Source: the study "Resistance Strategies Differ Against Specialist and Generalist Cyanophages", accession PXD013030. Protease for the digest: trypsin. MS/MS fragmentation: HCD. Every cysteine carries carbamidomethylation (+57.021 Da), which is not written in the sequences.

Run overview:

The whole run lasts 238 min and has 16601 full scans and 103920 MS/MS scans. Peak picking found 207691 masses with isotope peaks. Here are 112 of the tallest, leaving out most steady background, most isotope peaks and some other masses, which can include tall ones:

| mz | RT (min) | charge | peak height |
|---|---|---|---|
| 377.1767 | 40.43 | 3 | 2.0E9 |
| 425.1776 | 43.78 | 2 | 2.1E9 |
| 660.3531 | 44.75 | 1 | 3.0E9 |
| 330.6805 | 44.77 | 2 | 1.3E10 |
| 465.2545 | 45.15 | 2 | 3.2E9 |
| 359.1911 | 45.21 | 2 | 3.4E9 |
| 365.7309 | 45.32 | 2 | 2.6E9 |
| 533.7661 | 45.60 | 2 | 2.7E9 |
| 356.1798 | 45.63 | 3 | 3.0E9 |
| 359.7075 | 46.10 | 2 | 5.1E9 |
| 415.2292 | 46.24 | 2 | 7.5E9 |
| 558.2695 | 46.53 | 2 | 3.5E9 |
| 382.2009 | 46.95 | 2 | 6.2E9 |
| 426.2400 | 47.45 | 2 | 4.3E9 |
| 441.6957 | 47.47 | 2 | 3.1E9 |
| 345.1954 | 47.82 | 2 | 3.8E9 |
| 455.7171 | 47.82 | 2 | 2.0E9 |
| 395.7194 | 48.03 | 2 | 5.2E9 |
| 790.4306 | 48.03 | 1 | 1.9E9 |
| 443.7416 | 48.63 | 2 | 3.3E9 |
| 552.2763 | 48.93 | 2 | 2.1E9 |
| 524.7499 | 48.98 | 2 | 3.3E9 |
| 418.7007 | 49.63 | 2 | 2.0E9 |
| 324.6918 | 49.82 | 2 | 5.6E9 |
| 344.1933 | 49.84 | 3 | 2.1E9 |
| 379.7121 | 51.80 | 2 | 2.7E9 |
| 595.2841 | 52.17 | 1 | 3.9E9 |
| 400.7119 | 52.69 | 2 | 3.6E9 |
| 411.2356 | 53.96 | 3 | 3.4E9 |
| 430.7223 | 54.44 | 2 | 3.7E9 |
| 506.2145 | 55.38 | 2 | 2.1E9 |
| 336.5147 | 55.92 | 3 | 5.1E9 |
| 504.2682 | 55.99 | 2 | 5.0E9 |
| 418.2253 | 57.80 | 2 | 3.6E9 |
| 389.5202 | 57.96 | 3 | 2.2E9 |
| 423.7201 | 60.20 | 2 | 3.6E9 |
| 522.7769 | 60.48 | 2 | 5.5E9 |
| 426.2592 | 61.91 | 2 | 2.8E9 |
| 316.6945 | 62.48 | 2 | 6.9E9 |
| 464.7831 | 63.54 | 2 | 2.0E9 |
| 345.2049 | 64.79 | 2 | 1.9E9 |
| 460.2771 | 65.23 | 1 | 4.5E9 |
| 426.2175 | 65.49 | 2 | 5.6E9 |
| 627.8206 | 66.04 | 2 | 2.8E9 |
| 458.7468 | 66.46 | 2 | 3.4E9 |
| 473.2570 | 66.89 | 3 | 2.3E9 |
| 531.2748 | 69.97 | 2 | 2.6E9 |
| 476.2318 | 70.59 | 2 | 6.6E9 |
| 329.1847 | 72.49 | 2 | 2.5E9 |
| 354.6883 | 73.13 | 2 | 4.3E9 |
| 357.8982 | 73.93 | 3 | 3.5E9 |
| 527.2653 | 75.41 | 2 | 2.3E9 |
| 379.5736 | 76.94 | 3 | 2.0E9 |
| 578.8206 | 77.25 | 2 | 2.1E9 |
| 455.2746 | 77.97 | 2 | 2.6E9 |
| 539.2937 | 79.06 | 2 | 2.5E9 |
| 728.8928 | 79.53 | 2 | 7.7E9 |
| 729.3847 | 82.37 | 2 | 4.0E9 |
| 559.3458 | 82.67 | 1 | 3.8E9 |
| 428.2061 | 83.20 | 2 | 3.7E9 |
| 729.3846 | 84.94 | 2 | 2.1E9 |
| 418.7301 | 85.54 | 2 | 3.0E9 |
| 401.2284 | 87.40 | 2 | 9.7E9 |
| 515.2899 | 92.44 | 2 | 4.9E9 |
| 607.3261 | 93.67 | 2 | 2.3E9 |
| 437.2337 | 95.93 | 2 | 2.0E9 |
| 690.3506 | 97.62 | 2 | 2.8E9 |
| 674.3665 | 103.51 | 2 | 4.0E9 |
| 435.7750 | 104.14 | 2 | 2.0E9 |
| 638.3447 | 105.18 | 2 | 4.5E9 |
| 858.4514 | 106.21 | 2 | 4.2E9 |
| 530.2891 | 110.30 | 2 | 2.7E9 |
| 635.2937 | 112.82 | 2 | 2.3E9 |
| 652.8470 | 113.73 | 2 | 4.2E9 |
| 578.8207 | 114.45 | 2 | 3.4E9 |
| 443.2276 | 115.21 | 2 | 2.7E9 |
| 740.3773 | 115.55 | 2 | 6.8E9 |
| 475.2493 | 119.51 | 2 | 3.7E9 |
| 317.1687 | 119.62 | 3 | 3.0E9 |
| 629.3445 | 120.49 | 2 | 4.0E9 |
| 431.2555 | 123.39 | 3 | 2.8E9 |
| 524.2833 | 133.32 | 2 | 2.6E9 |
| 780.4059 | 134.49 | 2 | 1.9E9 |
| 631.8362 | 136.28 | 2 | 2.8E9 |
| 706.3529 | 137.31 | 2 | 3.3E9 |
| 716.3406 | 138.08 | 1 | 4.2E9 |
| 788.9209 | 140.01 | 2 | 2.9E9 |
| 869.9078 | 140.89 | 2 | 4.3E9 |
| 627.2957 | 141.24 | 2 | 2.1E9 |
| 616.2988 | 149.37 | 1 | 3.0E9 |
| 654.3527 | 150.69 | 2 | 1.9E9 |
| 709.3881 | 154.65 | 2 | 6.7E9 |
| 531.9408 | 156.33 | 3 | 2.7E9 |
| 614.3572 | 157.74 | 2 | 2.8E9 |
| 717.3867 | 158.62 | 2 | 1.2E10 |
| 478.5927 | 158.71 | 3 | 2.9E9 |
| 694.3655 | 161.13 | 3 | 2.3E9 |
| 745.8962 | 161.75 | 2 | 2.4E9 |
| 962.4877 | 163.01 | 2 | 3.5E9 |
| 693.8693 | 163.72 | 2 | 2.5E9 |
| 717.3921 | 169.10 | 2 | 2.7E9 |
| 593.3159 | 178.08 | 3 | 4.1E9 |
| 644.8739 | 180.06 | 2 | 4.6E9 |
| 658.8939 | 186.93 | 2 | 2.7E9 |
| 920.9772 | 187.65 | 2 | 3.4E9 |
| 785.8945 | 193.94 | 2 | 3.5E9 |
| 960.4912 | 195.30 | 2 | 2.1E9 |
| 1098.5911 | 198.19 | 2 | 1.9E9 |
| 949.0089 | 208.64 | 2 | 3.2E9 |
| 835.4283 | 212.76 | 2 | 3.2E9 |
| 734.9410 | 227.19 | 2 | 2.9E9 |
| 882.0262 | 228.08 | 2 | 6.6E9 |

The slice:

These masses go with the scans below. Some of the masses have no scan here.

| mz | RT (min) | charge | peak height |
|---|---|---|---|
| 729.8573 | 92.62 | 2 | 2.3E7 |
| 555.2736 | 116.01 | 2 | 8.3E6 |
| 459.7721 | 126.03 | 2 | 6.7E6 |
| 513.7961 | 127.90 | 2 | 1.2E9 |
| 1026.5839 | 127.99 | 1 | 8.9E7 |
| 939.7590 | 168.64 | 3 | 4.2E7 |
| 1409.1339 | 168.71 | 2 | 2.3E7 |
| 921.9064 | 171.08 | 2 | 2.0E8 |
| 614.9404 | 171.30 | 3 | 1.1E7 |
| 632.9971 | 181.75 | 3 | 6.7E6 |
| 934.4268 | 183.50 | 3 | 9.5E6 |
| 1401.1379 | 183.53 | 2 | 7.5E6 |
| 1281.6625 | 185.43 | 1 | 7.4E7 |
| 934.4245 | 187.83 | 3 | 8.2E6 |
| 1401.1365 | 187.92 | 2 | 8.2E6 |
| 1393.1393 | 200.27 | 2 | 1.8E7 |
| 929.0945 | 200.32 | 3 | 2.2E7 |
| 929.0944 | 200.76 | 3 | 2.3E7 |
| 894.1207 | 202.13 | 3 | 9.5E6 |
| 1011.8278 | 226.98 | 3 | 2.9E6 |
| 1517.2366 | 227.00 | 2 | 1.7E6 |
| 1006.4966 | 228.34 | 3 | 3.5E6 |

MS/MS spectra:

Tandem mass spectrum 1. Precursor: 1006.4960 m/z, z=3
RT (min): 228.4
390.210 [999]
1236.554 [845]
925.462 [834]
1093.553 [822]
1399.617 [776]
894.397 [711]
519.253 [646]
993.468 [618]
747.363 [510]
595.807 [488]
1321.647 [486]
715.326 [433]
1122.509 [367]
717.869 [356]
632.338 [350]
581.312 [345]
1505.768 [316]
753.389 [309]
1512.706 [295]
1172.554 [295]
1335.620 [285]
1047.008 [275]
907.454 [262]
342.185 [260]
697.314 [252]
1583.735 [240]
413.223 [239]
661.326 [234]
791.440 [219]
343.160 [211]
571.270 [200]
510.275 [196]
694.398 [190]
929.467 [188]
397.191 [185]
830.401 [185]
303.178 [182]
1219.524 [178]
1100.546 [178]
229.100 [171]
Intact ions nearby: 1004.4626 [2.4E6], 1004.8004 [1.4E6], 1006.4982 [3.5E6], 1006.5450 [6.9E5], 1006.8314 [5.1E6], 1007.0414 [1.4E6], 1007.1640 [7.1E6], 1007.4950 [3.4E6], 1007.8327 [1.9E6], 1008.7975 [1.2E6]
Annotated peaks: 390.210 (y3); 1236.554 (y10); 925.462 (b10); 1093.553 (b12); 1399.617 (y11); 894.397 (y7); 519.253 (y4); 993.468 (y8); 747.363 (y6); 1321.647 (b14); 715.326 (b8); 1122.509 (y9); 632.338 (y5); 581.312 (internal PAPMLA); 1505.768 (b16); 1512.706 (y12); 1172.554 (y10-CH4SO); 1335.620 (y11-CH4SO); 1047.008 (y18++); 907.454 (b10-H2O); 342.185 (internal PML); 697.314 (b8-H2O); 1583.735 (y13); 413.223 (internal APML); 343.160 (b4); 571.270 (b6); 510.275 (internal PAPML); 929.467 (y8-CH4SO); 397.191 (internal PAPM); 830.401 (y7-CH4SO); 303.178 (y2); 1219.524 (y10-NH3); 229.100 (internal PM)
Proposed sequence: AGVDLDGSPIPAPMLALYNEVM(+15.99)DLESQR, probability 0.99

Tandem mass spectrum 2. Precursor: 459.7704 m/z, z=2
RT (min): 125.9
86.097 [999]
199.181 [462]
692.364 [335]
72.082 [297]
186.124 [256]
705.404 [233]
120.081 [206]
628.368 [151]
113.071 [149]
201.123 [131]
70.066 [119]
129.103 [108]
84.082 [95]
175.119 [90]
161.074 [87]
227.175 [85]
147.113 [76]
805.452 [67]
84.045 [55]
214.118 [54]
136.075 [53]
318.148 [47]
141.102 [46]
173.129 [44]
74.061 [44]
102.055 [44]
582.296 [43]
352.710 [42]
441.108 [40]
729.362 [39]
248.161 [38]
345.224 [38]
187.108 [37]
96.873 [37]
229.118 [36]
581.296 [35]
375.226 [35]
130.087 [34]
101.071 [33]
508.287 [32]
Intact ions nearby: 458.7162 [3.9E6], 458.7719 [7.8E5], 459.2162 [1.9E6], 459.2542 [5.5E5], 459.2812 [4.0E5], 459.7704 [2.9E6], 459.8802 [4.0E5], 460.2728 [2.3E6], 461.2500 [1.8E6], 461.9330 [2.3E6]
Annotated peaks: 86.097 (immonium L/I); 199.181 (a2); 692.364 (y6); 628.368 (y6-CH4SO); 201.123 (internal LD-CO); 129.103 (y1-H2O); 84.082 (immonium K-NH3); 227.175 (b2); 147.113 (y1); 805.452 (y7); 318.148 (internal IGM(+15.99)); 229.118 (internal LD); 375.226 (y3); 130.087 (y1-NH3)
Proposed sequence: LIGM(+15.99)LLDK, probability 0.98

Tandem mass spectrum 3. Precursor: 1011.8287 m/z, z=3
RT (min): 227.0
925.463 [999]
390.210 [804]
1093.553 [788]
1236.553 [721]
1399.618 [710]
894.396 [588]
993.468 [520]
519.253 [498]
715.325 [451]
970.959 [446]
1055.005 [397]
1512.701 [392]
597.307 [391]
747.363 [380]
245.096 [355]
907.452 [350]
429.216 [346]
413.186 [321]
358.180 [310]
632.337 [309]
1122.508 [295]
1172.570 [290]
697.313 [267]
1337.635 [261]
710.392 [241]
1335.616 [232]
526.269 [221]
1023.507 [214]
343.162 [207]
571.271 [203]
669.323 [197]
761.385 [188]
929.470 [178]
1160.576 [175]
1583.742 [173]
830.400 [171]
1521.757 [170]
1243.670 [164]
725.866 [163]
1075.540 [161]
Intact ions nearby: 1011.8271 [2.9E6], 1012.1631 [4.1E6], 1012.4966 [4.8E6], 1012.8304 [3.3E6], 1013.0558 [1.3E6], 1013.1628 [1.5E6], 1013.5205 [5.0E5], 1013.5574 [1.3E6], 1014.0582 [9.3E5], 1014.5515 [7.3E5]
Against scan 1, the neutral mass is about 16.00 Da heavier. The peaks in common include scan 1's y6, y7, y8, y9, y10, y11, y12 and y13. Shifted by that mass, divided by the ion's charge: scan 1's b14 to 1337.635, b16 to 1521.757, y18++ to 1055.005.
Annotated peaks: 925.463 (b10); 390.210 (y3); 1093.553 (b12); 1236.553 (y10); 1399.618 (y11); 894.396 (y7); 993.468 (y8); 519.253 (y4); 715.325 (b8); 970.959 (y16++); 1055.005 (y18++); 1512.701 (y12); 597.307 (internal PAPM(+15.99)LA); 747.363 (y6); 245.096 (internal PM(+15.99)); 907.452 (b10-H2O); 429.216 (internal APM(+15.99)L); 413.186 (internal PAPM(+15.99)); 358.180 (internal PM(+15.99)L); 632.337 (y5); 1122.508 (y9); 697.313 (b8-H2O); 1337.635 (b14); 1335.616 (y11-CH4SO); 526.269 (internal PAPM(+15.99)L); 343.162 (b4); 571.271 (b6); 929.470 (y8-CH4SO); 1583.742 (y13); 830.400 (y7-CH4SO); 1521.757 (b16); 1075.540 (b12-H2O)
Proposed sequence: AGVDLDGSPIPAPM(+15.99)LALYNEVM(+15.99)DLESQR, probability 0.99

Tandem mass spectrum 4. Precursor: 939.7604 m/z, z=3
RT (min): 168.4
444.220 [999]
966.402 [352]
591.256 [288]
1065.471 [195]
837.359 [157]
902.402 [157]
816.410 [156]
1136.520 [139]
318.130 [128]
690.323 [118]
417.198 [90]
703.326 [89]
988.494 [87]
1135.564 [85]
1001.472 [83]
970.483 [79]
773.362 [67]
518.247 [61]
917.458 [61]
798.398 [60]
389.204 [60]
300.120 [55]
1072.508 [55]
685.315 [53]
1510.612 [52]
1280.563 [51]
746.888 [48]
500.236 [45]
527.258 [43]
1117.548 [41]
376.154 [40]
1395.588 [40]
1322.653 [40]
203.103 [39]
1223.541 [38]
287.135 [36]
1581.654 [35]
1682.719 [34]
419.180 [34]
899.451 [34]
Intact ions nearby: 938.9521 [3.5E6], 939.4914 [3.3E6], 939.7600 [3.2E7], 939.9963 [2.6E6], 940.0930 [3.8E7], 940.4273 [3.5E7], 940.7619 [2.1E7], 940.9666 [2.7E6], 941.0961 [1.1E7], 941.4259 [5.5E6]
Annotated peaks: 444.220 (y4); 966.402 (y8); 591.256 (y5); 1065.471 (y9); 837.359 (y7); 902.402 (y8-CH4SO); 816.410 (b8); 318.130 (b3); 690.323 (y6); 417.198 (b4); 703.326 (b7); 988.494 (b10); 1135.564 (b11); 1001.472 (y9-CH4SO); 970.483 (b10-H2O); 773.362 (y7-CH4SO); 518.247 (b5); 917.458 (b9); 798.398 (b8-H2O); 389.204 (a4); 300.120 (b3-H2O); 1072.508 (y10-CH4SO); 685.315 (b7-H2O); 1510.612 (y14); 1280.563 (y12); 500.236 (b5-H2O); 527.258 (y5-CH4SO); 1117.548 (b11-H2O); 376.154 (internal VEM(+15.99)); 1395.588 (y13); 203.103 (b2); 1223.541 (y11); 287.135 (internal TGQ); 1581.654 (y15); 419.180 (y7++); 899.451 (b9-H2O)
Proposed sequence: TTDVTGQITAFTADDGSAVEM(+15.99)VM(+15.99)PGDR, probability 0.99

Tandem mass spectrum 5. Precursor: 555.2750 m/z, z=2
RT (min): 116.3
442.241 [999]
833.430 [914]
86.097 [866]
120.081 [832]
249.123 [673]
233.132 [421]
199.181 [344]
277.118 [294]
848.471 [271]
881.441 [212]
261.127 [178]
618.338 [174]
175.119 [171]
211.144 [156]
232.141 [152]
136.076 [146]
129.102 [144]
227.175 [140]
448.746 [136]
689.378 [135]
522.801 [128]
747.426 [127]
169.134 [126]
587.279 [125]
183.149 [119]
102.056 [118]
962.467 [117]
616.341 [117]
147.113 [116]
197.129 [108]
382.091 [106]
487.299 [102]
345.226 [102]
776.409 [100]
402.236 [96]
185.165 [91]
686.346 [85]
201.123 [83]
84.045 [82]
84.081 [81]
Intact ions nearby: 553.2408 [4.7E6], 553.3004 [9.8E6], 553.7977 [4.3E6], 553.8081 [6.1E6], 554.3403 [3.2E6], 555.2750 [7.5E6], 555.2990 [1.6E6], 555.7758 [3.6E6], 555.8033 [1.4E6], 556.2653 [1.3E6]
Annotated peaks: 833.430 (y8); 86.097 (immonium L/I); 120.081 (immonium F); 249.123 (a2); 199.181 (internal LL-CO); 277.118 (b2); 618.338 (y5); 175.119 (y1); 232.141 (y2); 227.175 (internal LL); 689.378 (y6); 102.056 (immonium E); 962.467 (y9); 345.226 (y3); 776.409 (y7); 84.045 (immonium E-H2O)
Proposed sequence: FEGSACLLGR, probability 0.99

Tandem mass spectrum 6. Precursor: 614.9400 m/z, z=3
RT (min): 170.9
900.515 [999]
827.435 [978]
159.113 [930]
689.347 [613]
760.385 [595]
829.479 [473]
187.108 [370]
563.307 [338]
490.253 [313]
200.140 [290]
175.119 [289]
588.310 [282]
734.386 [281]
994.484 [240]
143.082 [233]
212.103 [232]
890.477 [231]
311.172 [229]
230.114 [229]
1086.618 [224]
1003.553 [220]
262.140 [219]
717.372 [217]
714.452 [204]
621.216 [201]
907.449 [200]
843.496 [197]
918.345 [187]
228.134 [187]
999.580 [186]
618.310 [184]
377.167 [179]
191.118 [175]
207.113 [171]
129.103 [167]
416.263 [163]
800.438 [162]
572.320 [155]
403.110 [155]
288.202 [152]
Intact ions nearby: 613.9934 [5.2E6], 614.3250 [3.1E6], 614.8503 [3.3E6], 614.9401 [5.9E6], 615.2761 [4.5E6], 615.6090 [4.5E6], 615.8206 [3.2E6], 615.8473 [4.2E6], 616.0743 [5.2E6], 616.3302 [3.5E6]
Annotated peaks: 689.347 (y6); 760.385 (y7); 490.253 (y4); 994.484 (y9); 262.140 (y2); 621.216 (b6); 907.449 (y8); 918.345 (b9-H2O); 618.310 (y5); 377.167 (y3); 191.118 (a2); 129.103 (y1-H2O); 403.110 (internal DGDD)
Proposed sequence: FADGDDVESFAAQIDDK, probability 0.99

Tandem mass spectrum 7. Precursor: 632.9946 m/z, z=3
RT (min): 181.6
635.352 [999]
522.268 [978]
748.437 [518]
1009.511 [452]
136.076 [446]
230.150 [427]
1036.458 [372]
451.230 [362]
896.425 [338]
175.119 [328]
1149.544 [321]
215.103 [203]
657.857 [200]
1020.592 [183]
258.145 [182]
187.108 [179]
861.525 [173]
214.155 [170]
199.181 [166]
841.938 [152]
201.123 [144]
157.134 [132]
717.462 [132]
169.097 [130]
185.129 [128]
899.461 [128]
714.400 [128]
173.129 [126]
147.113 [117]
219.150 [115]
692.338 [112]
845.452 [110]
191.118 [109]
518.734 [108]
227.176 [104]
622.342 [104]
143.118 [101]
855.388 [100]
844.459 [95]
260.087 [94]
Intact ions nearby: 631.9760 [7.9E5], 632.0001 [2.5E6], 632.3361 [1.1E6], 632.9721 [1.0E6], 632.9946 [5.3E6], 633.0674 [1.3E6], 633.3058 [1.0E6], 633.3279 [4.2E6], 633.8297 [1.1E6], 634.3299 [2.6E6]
Annotated peaks: 635.352 (y5); 522.268 (y4); 748.437 (y6); 136.076 (immonium Y); 230.150 (internal TK); 1036.458 (b9); 451.230 (y3); 175.119 (y1); 1149.544 (b10); 215.103 (b2); 187.108 (a2); 861.525 (y7); 199.181 (internal LL-CO); 841.938 (y14++); 157.134 (internal LA-CO); 185.129 (internal LA); 899.461 (y15++); 518.734 (b9++); 227.176 (internal LL)
Proposed sequence: VDYTKGNEELLLAFER, probability 0.99

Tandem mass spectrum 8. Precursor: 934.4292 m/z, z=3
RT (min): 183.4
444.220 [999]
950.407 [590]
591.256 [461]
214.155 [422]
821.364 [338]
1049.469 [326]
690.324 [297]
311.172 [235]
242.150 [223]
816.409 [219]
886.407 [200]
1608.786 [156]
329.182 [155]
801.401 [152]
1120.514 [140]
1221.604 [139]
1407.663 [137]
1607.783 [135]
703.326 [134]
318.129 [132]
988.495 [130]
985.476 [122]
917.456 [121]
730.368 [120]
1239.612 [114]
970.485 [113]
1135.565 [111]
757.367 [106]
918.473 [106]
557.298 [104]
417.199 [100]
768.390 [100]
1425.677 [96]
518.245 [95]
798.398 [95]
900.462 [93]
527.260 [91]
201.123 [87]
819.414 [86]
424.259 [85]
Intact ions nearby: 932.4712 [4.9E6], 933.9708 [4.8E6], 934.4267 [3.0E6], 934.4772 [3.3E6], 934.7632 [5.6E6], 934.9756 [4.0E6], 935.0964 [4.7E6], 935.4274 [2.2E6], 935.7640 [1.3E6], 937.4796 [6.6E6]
Relative to scan 4, the neutral mass is about 15.99 Da lighter. The peaks in common include scan 4's b7, b8, b9, b10, b11, y4, y5 and y6. Moved by the same mass: that scan's y7 to 821.364, y8 to 950.407, y9 to 1049.469.
Annotated peaks: 444.220 (y4); 950.407 (y8); 591.256 (y5); 214.155 (internal QI-CO); 821.364 (y7); 1049.469 (y9); 690.324 (y6); 242.150 (internal QI); 816.409 (b8); 886.407 (y8-CH4SO); 1120.514 (y10); 703.326 (b7); 318.129 (b3); 988.495 (b10); 985.476 (y9-CH4SO); 917.456 (b9); 970.485 (b10-H2O); 1135.565 (b11); 757.367 (y7-CH4SO); 417.199 (b4); 518.245 (b5); 798.398 (b8-H2O); 527.260 (y5-CH4SO); 201.123 (internal VT)
Proposed sequence: TTDVTGQITAFTADDGSAVEMVM(+15.99)PGDR, probability 0.99

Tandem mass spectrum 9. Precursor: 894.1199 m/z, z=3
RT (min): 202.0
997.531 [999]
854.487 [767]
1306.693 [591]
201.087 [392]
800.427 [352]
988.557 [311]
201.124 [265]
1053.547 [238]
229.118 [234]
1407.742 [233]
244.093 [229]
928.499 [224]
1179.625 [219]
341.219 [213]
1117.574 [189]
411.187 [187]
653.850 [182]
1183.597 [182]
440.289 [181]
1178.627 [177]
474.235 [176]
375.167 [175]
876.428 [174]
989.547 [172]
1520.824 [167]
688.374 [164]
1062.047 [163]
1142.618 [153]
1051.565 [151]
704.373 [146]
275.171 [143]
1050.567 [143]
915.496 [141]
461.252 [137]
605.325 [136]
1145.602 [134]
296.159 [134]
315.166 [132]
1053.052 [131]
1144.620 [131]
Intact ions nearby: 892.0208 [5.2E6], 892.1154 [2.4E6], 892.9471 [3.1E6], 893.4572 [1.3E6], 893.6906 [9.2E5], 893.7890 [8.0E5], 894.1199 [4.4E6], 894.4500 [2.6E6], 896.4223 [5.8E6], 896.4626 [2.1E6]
Annotated peaks: 997.531 (y17++); 1306.693 (y11); 201.087 (b2); 201.124 (y2-NH3); 1053.547 (y18-NH3++); 229.118 (internal LD); 1407.742 (y12); 244.093 (internal DQ); 1117.574 (y19-NH3++); 411.187 (b4-H2O); 653.850 (y11++); 1183.597 (y20++); 474.235 (internal PNYV); 375.167 (internal PNY); 1520.824 (y13); 1062.047 (y18++); 704.373 (y12++); 275.171 (y3); 461.252 (y4); 605.325 (y10++); 296.159 (b3-H2O); 1053.052 (y18-H2O++)
Proposed sequence: EALDQEPNYVLTPHQIEQLWGAK via the M+1 peak, probability 0.90

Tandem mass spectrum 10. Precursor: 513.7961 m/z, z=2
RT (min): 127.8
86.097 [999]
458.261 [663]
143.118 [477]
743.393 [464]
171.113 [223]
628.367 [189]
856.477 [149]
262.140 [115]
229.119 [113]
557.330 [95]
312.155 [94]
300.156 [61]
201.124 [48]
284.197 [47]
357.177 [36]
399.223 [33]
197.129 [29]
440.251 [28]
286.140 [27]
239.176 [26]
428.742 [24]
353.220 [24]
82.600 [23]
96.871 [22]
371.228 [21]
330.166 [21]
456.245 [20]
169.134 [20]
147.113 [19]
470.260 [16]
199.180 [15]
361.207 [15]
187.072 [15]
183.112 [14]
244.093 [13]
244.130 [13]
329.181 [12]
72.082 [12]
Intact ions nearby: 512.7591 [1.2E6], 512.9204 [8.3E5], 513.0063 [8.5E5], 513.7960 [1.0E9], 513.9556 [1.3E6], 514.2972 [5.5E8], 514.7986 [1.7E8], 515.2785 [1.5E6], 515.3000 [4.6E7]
Annotated peaks: 86.097 (immonium L/I); 458.261 (y4); 143.118 (a2); 743.393 (y7); 171.113 (b2); 628.367 (y6); 856.477 (y8); 262.140 (y2); 229.119 (internal ID); 557.330 (y5); 312.155 (internal PVD); 300.156 (internal IDA); 201.124 (internal ID-CO); 284.197 (b3); 399.223 (b4); 197.129 (internal VP); 440.251 (y4-H2O); 286.140 (internal DAV); 428.742 (y8++); 371.228 (a4); 169.134 (internal VP-CO); 147.113 (y1); 470.260 (b5); 361.207 (y3); 187.072 (internal DA); 244.130 (y2-H2O); 72.082 (immonium V)
Proposed sequence: GLIDAVPVDK, probability 0.99

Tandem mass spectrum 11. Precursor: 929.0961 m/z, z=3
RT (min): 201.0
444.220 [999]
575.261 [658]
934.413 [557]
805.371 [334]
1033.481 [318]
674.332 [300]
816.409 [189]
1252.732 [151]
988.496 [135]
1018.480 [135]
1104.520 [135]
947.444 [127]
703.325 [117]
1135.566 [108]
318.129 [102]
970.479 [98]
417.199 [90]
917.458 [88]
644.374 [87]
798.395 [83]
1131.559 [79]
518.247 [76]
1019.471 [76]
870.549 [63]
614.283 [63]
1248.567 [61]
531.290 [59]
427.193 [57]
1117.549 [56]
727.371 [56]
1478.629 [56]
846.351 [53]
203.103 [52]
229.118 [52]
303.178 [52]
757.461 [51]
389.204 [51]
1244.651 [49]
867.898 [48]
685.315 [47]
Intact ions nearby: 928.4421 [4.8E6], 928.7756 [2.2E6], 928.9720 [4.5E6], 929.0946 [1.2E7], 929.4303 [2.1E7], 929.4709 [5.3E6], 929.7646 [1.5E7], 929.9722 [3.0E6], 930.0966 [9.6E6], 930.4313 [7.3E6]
Compared with scan 8, the neutral mass is about 16.00 Da lighter. Recurring here: scan 8's b4, b5, b7, b8, b9, b10, b11 and y4. Shifted by that mass: scan 8's y6 to 674.332, y7 to 805.371, y8 to 934.413, y9 to 1033.481, y10 to 1104.520.
Annotated peaks: 444.220 (y4); 934.413 (y8); 805.371 (y7); 1033.481 (y9); 674.332 (y6); 816.409 (b8); 988.496 (b10); 1104.520 (y10); 703.325 (b7); 1135.566 (b11); 318.129 (b3); 970.479 (b10-H2O); 417.199 (b4); 917.458 (b9); 798.395 (b8-H2O); 518.247 (b5); 1248.567 (y12); 427.193 (y4-NH3); 1117.549 (b11-H2O); 1478.629 (y14); 203.103 (b2); 229.118 (internal VE); 389.204 (a4); 685.315 (b7-H2O)
Proposed sequence: TTDVTGQITAFTADDGSAVEMVMPGDR, probability 0.99

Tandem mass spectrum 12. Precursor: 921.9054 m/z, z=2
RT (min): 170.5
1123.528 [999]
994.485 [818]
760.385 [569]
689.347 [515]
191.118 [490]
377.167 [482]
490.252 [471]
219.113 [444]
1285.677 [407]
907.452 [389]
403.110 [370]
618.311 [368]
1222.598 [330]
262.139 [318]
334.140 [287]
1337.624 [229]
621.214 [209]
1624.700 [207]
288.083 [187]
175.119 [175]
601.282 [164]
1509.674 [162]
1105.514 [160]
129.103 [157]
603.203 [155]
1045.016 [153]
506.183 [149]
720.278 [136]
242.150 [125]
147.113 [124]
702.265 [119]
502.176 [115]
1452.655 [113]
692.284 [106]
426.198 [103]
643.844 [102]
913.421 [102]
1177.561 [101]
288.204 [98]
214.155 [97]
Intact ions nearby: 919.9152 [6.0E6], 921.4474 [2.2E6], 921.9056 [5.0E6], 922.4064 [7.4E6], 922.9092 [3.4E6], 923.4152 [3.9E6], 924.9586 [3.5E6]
The same neutral mass as scan 6, in a different charge state and at about the same time. Shared peaks include scan 6's y2, y3, y4, y5, y6, y7, y8 and y9.
Annotated peaks: 1123.528 (y10); 994.485 (y9); 760.385 (y7); 689.347 (y6); 191.118 (a2); 377.167 (y3); 490.252 (y4); 219.113 (b2); 907.452 (y8); 403.110 (internal DGDD); 618.311 (y5); 1222.598 (y11); 262.139 (y2); 334.140 (b3); 1337.624 (y12); 621.214 (b6); 1624.700 (y15); 288.083 (internal DGD); 601.282 (y5-NH3); 1509.674 (y14); 1105.514 (y10-H2O); 129.103 (y1-H2O); 603.203 (b6-H2O); 720.278 (b7); 242.150 (internal QI); 147.113 (y1); 1452.655 (y13); 214.155 (internal QI-CO)
Proposed sequence: FADGDDVESFAAQIDDK, probability 0.99

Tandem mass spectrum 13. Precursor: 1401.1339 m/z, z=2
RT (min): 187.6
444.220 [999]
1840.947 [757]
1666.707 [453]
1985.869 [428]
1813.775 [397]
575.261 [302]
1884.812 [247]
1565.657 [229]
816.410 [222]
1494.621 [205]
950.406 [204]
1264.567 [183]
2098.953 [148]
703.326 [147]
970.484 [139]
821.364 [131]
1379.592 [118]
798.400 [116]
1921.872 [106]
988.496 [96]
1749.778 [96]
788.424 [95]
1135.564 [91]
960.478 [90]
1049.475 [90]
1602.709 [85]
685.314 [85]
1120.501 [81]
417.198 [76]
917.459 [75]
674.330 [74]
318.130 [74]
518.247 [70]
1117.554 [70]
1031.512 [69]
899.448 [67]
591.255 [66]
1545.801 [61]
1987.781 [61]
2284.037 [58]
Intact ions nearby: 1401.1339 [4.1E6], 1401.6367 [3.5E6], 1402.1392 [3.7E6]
The same neutral mass as scan 8, at another charge, but 4 min later. A modification may sit on another residue here, which would move the fragments between the two sites. Shared peaks include scan 8's b8, b9, b10, b11, y4, y7, y8 and y9.
Annotated peaks: 444.220 (y4); 1666.707 (y16); 1985.869 (y19); 1813.775 (y17); 1884.812 (y18); 1565.657 (y15); 816.410 (b8); 1494.621 (y14); 950.406 (y8); 1264.567 (y12); 2098.953 (y20); 703.326 (b7); 970.484 (b10-H2O); 821.364 (y7); 1379.592 (y13); 798.400 (b8-H2O); 1921.872 (y19-CH4SO); 988.496 (b10); 1749.778 (y17-CH4SO); 1135.564 (b11); 1049.475 (y9); 1602.709 (y16-CH4SO); 685.314 (b7-H2O); 417.198 (b4); 917.459 (b9); 674.330 (y6); 318.130 (b3); 518.247 (b5); 1117.554 (b11-H2O); 899.448 (b9-H2O); 2284.037 (y22)
Proposed sequence: TTDVTGQITAFTADDGSAVEM(+15.99)VMPGDR, probability 0.90; or TTDVTGQITAFTADDGSAVEMVM(+15.99)PGDR, probability 0.05
The peaks do not settle the modification site.

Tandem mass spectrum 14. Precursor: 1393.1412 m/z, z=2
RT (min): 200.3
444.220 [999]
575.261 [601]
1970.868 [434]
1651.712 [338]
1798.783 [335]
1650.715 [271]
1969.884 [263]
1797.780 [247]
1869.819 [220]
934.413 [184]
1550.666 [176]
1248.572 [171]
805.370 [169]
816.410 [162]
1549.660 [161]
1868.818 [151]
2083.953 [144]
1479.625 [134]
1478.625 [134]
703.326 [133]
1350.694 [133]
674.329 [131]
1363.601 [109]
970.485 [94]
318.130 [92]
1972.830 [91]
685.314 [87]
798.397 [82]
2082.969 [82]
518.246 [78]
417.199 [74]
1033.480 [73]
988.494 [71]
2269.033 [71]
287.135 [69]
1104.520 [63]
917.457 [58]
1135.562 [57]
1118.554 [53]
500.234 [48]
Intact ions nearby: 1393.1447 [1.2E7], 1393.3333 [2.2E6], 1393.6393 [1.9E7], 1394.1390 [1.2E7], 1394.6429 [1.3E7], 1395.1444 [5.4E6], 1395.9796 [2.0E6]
The same neutral mass as scan 11, in a different charge state. The peaks in common include scan 11's y4, y6, y7, y8, y9, y10, y12 and y14.
Annotated peaks: 444.220 (y4); 1651.712 (y16 isotope); 1798.783 (y17 isotope); 1650.715 (y16); 1797.780 (y17); 1869.819 (y18 isotope); 934.413 (y8); 1550.666 (y15 isotope); 1248.572 (y12); 805.370 (y7); 816.410 (b8); 1549.660 (y15); 1868.818 (y18); 1479.625 (y14 isotope); 1478.625 (y14); 703.326 (b7); 674.329 (y6); 1363.601 (y13); 970.485 (b10-H2O); 318.130 (b3); 685.314 (b7-H2O); 798.397 (b8-H2O); 518.246 (b5); 417.199 (b4); 1033.480 (y9); 988.494 (b10); 287.135 (internal TGQ); 1104.520 (y10); 917.457 (b9); 1135.562 (b11); 500.234 (b5-H2O)
Proposed sequence: TTDVTGQITAFTADDGSAVEMVMPGDR, probability 0.99

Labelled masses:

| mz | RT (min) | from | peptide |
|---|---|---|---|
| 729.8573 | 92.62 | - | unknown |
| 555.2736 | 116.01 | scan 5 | FEGSACLLGR |
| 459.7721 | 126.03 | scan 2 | LIGM(+15.99)LLDK |
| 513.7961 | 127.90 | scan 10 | GLIDAVPVDK |
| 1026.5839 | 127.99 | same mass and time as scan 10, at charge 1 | GLIDAVPVDK |
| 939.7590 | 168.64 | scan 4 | TTDVTGQITAFTADDGSAVEM(+15.99)VM(+15.99)PGDR |
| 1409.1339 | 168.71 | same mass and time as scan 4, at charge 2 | TTDVTGQITAFTADDGSAVEM(+15.99)VM(+15.99)PGDR |
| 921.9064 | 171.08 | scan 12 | FADGDDVESFAAQIDDK |
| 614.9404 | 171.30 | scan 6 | FADGDDVESFAAQIDDK |
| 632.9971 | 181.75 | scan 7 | VDYTKGNEELLLAFER |
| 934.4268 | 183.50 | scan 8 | TTDVTGQITAFTADDGSAVEMVM(+15.99)PGDR |
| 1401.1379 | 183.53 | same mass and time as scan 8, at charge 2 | TTDVTGQITAFTADDGSAVEMVM(+15.99)PGDR |
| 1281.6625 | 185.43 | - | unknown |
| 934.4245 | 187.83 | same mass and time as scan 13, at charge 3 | TTDVTGQITAFTADDGSAVEM(+15.99)VMPGDR (site uncertain) |
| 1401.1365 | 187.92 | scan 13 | TTDVTGQITAFTADDGSAVEM(+15.99)VMPGDR (site uncertain) |
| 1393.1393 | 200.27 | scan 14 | TTDVTGQITAFTADDGSAVEMVMPGDR |
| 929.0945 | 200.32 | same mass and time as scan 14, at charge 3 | TTDVTGQITAFTADDGSAVEMVMPGDR |
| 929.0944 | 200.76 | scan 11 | TTDVTGQITAFTADDGSAVEMVMPGDR |
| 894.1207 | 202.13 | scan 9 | EALDQEPNYVLTPHQIEQLWGAK via the M+1 peak |
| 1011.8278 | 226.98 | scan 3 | AGVDLDGSPIPAPM(+15.99)LALYNEVM(+15.99)DLESQR |
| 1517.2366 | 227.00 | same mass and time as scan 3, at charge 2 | AGVDLDGSPIPAPM(+15.99)LALYNEVM(+15.99)DLESQR |
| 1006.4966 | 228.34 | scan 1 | AGVDLDGSPIPAPMLALYNEVM(+15.99)DLESQR |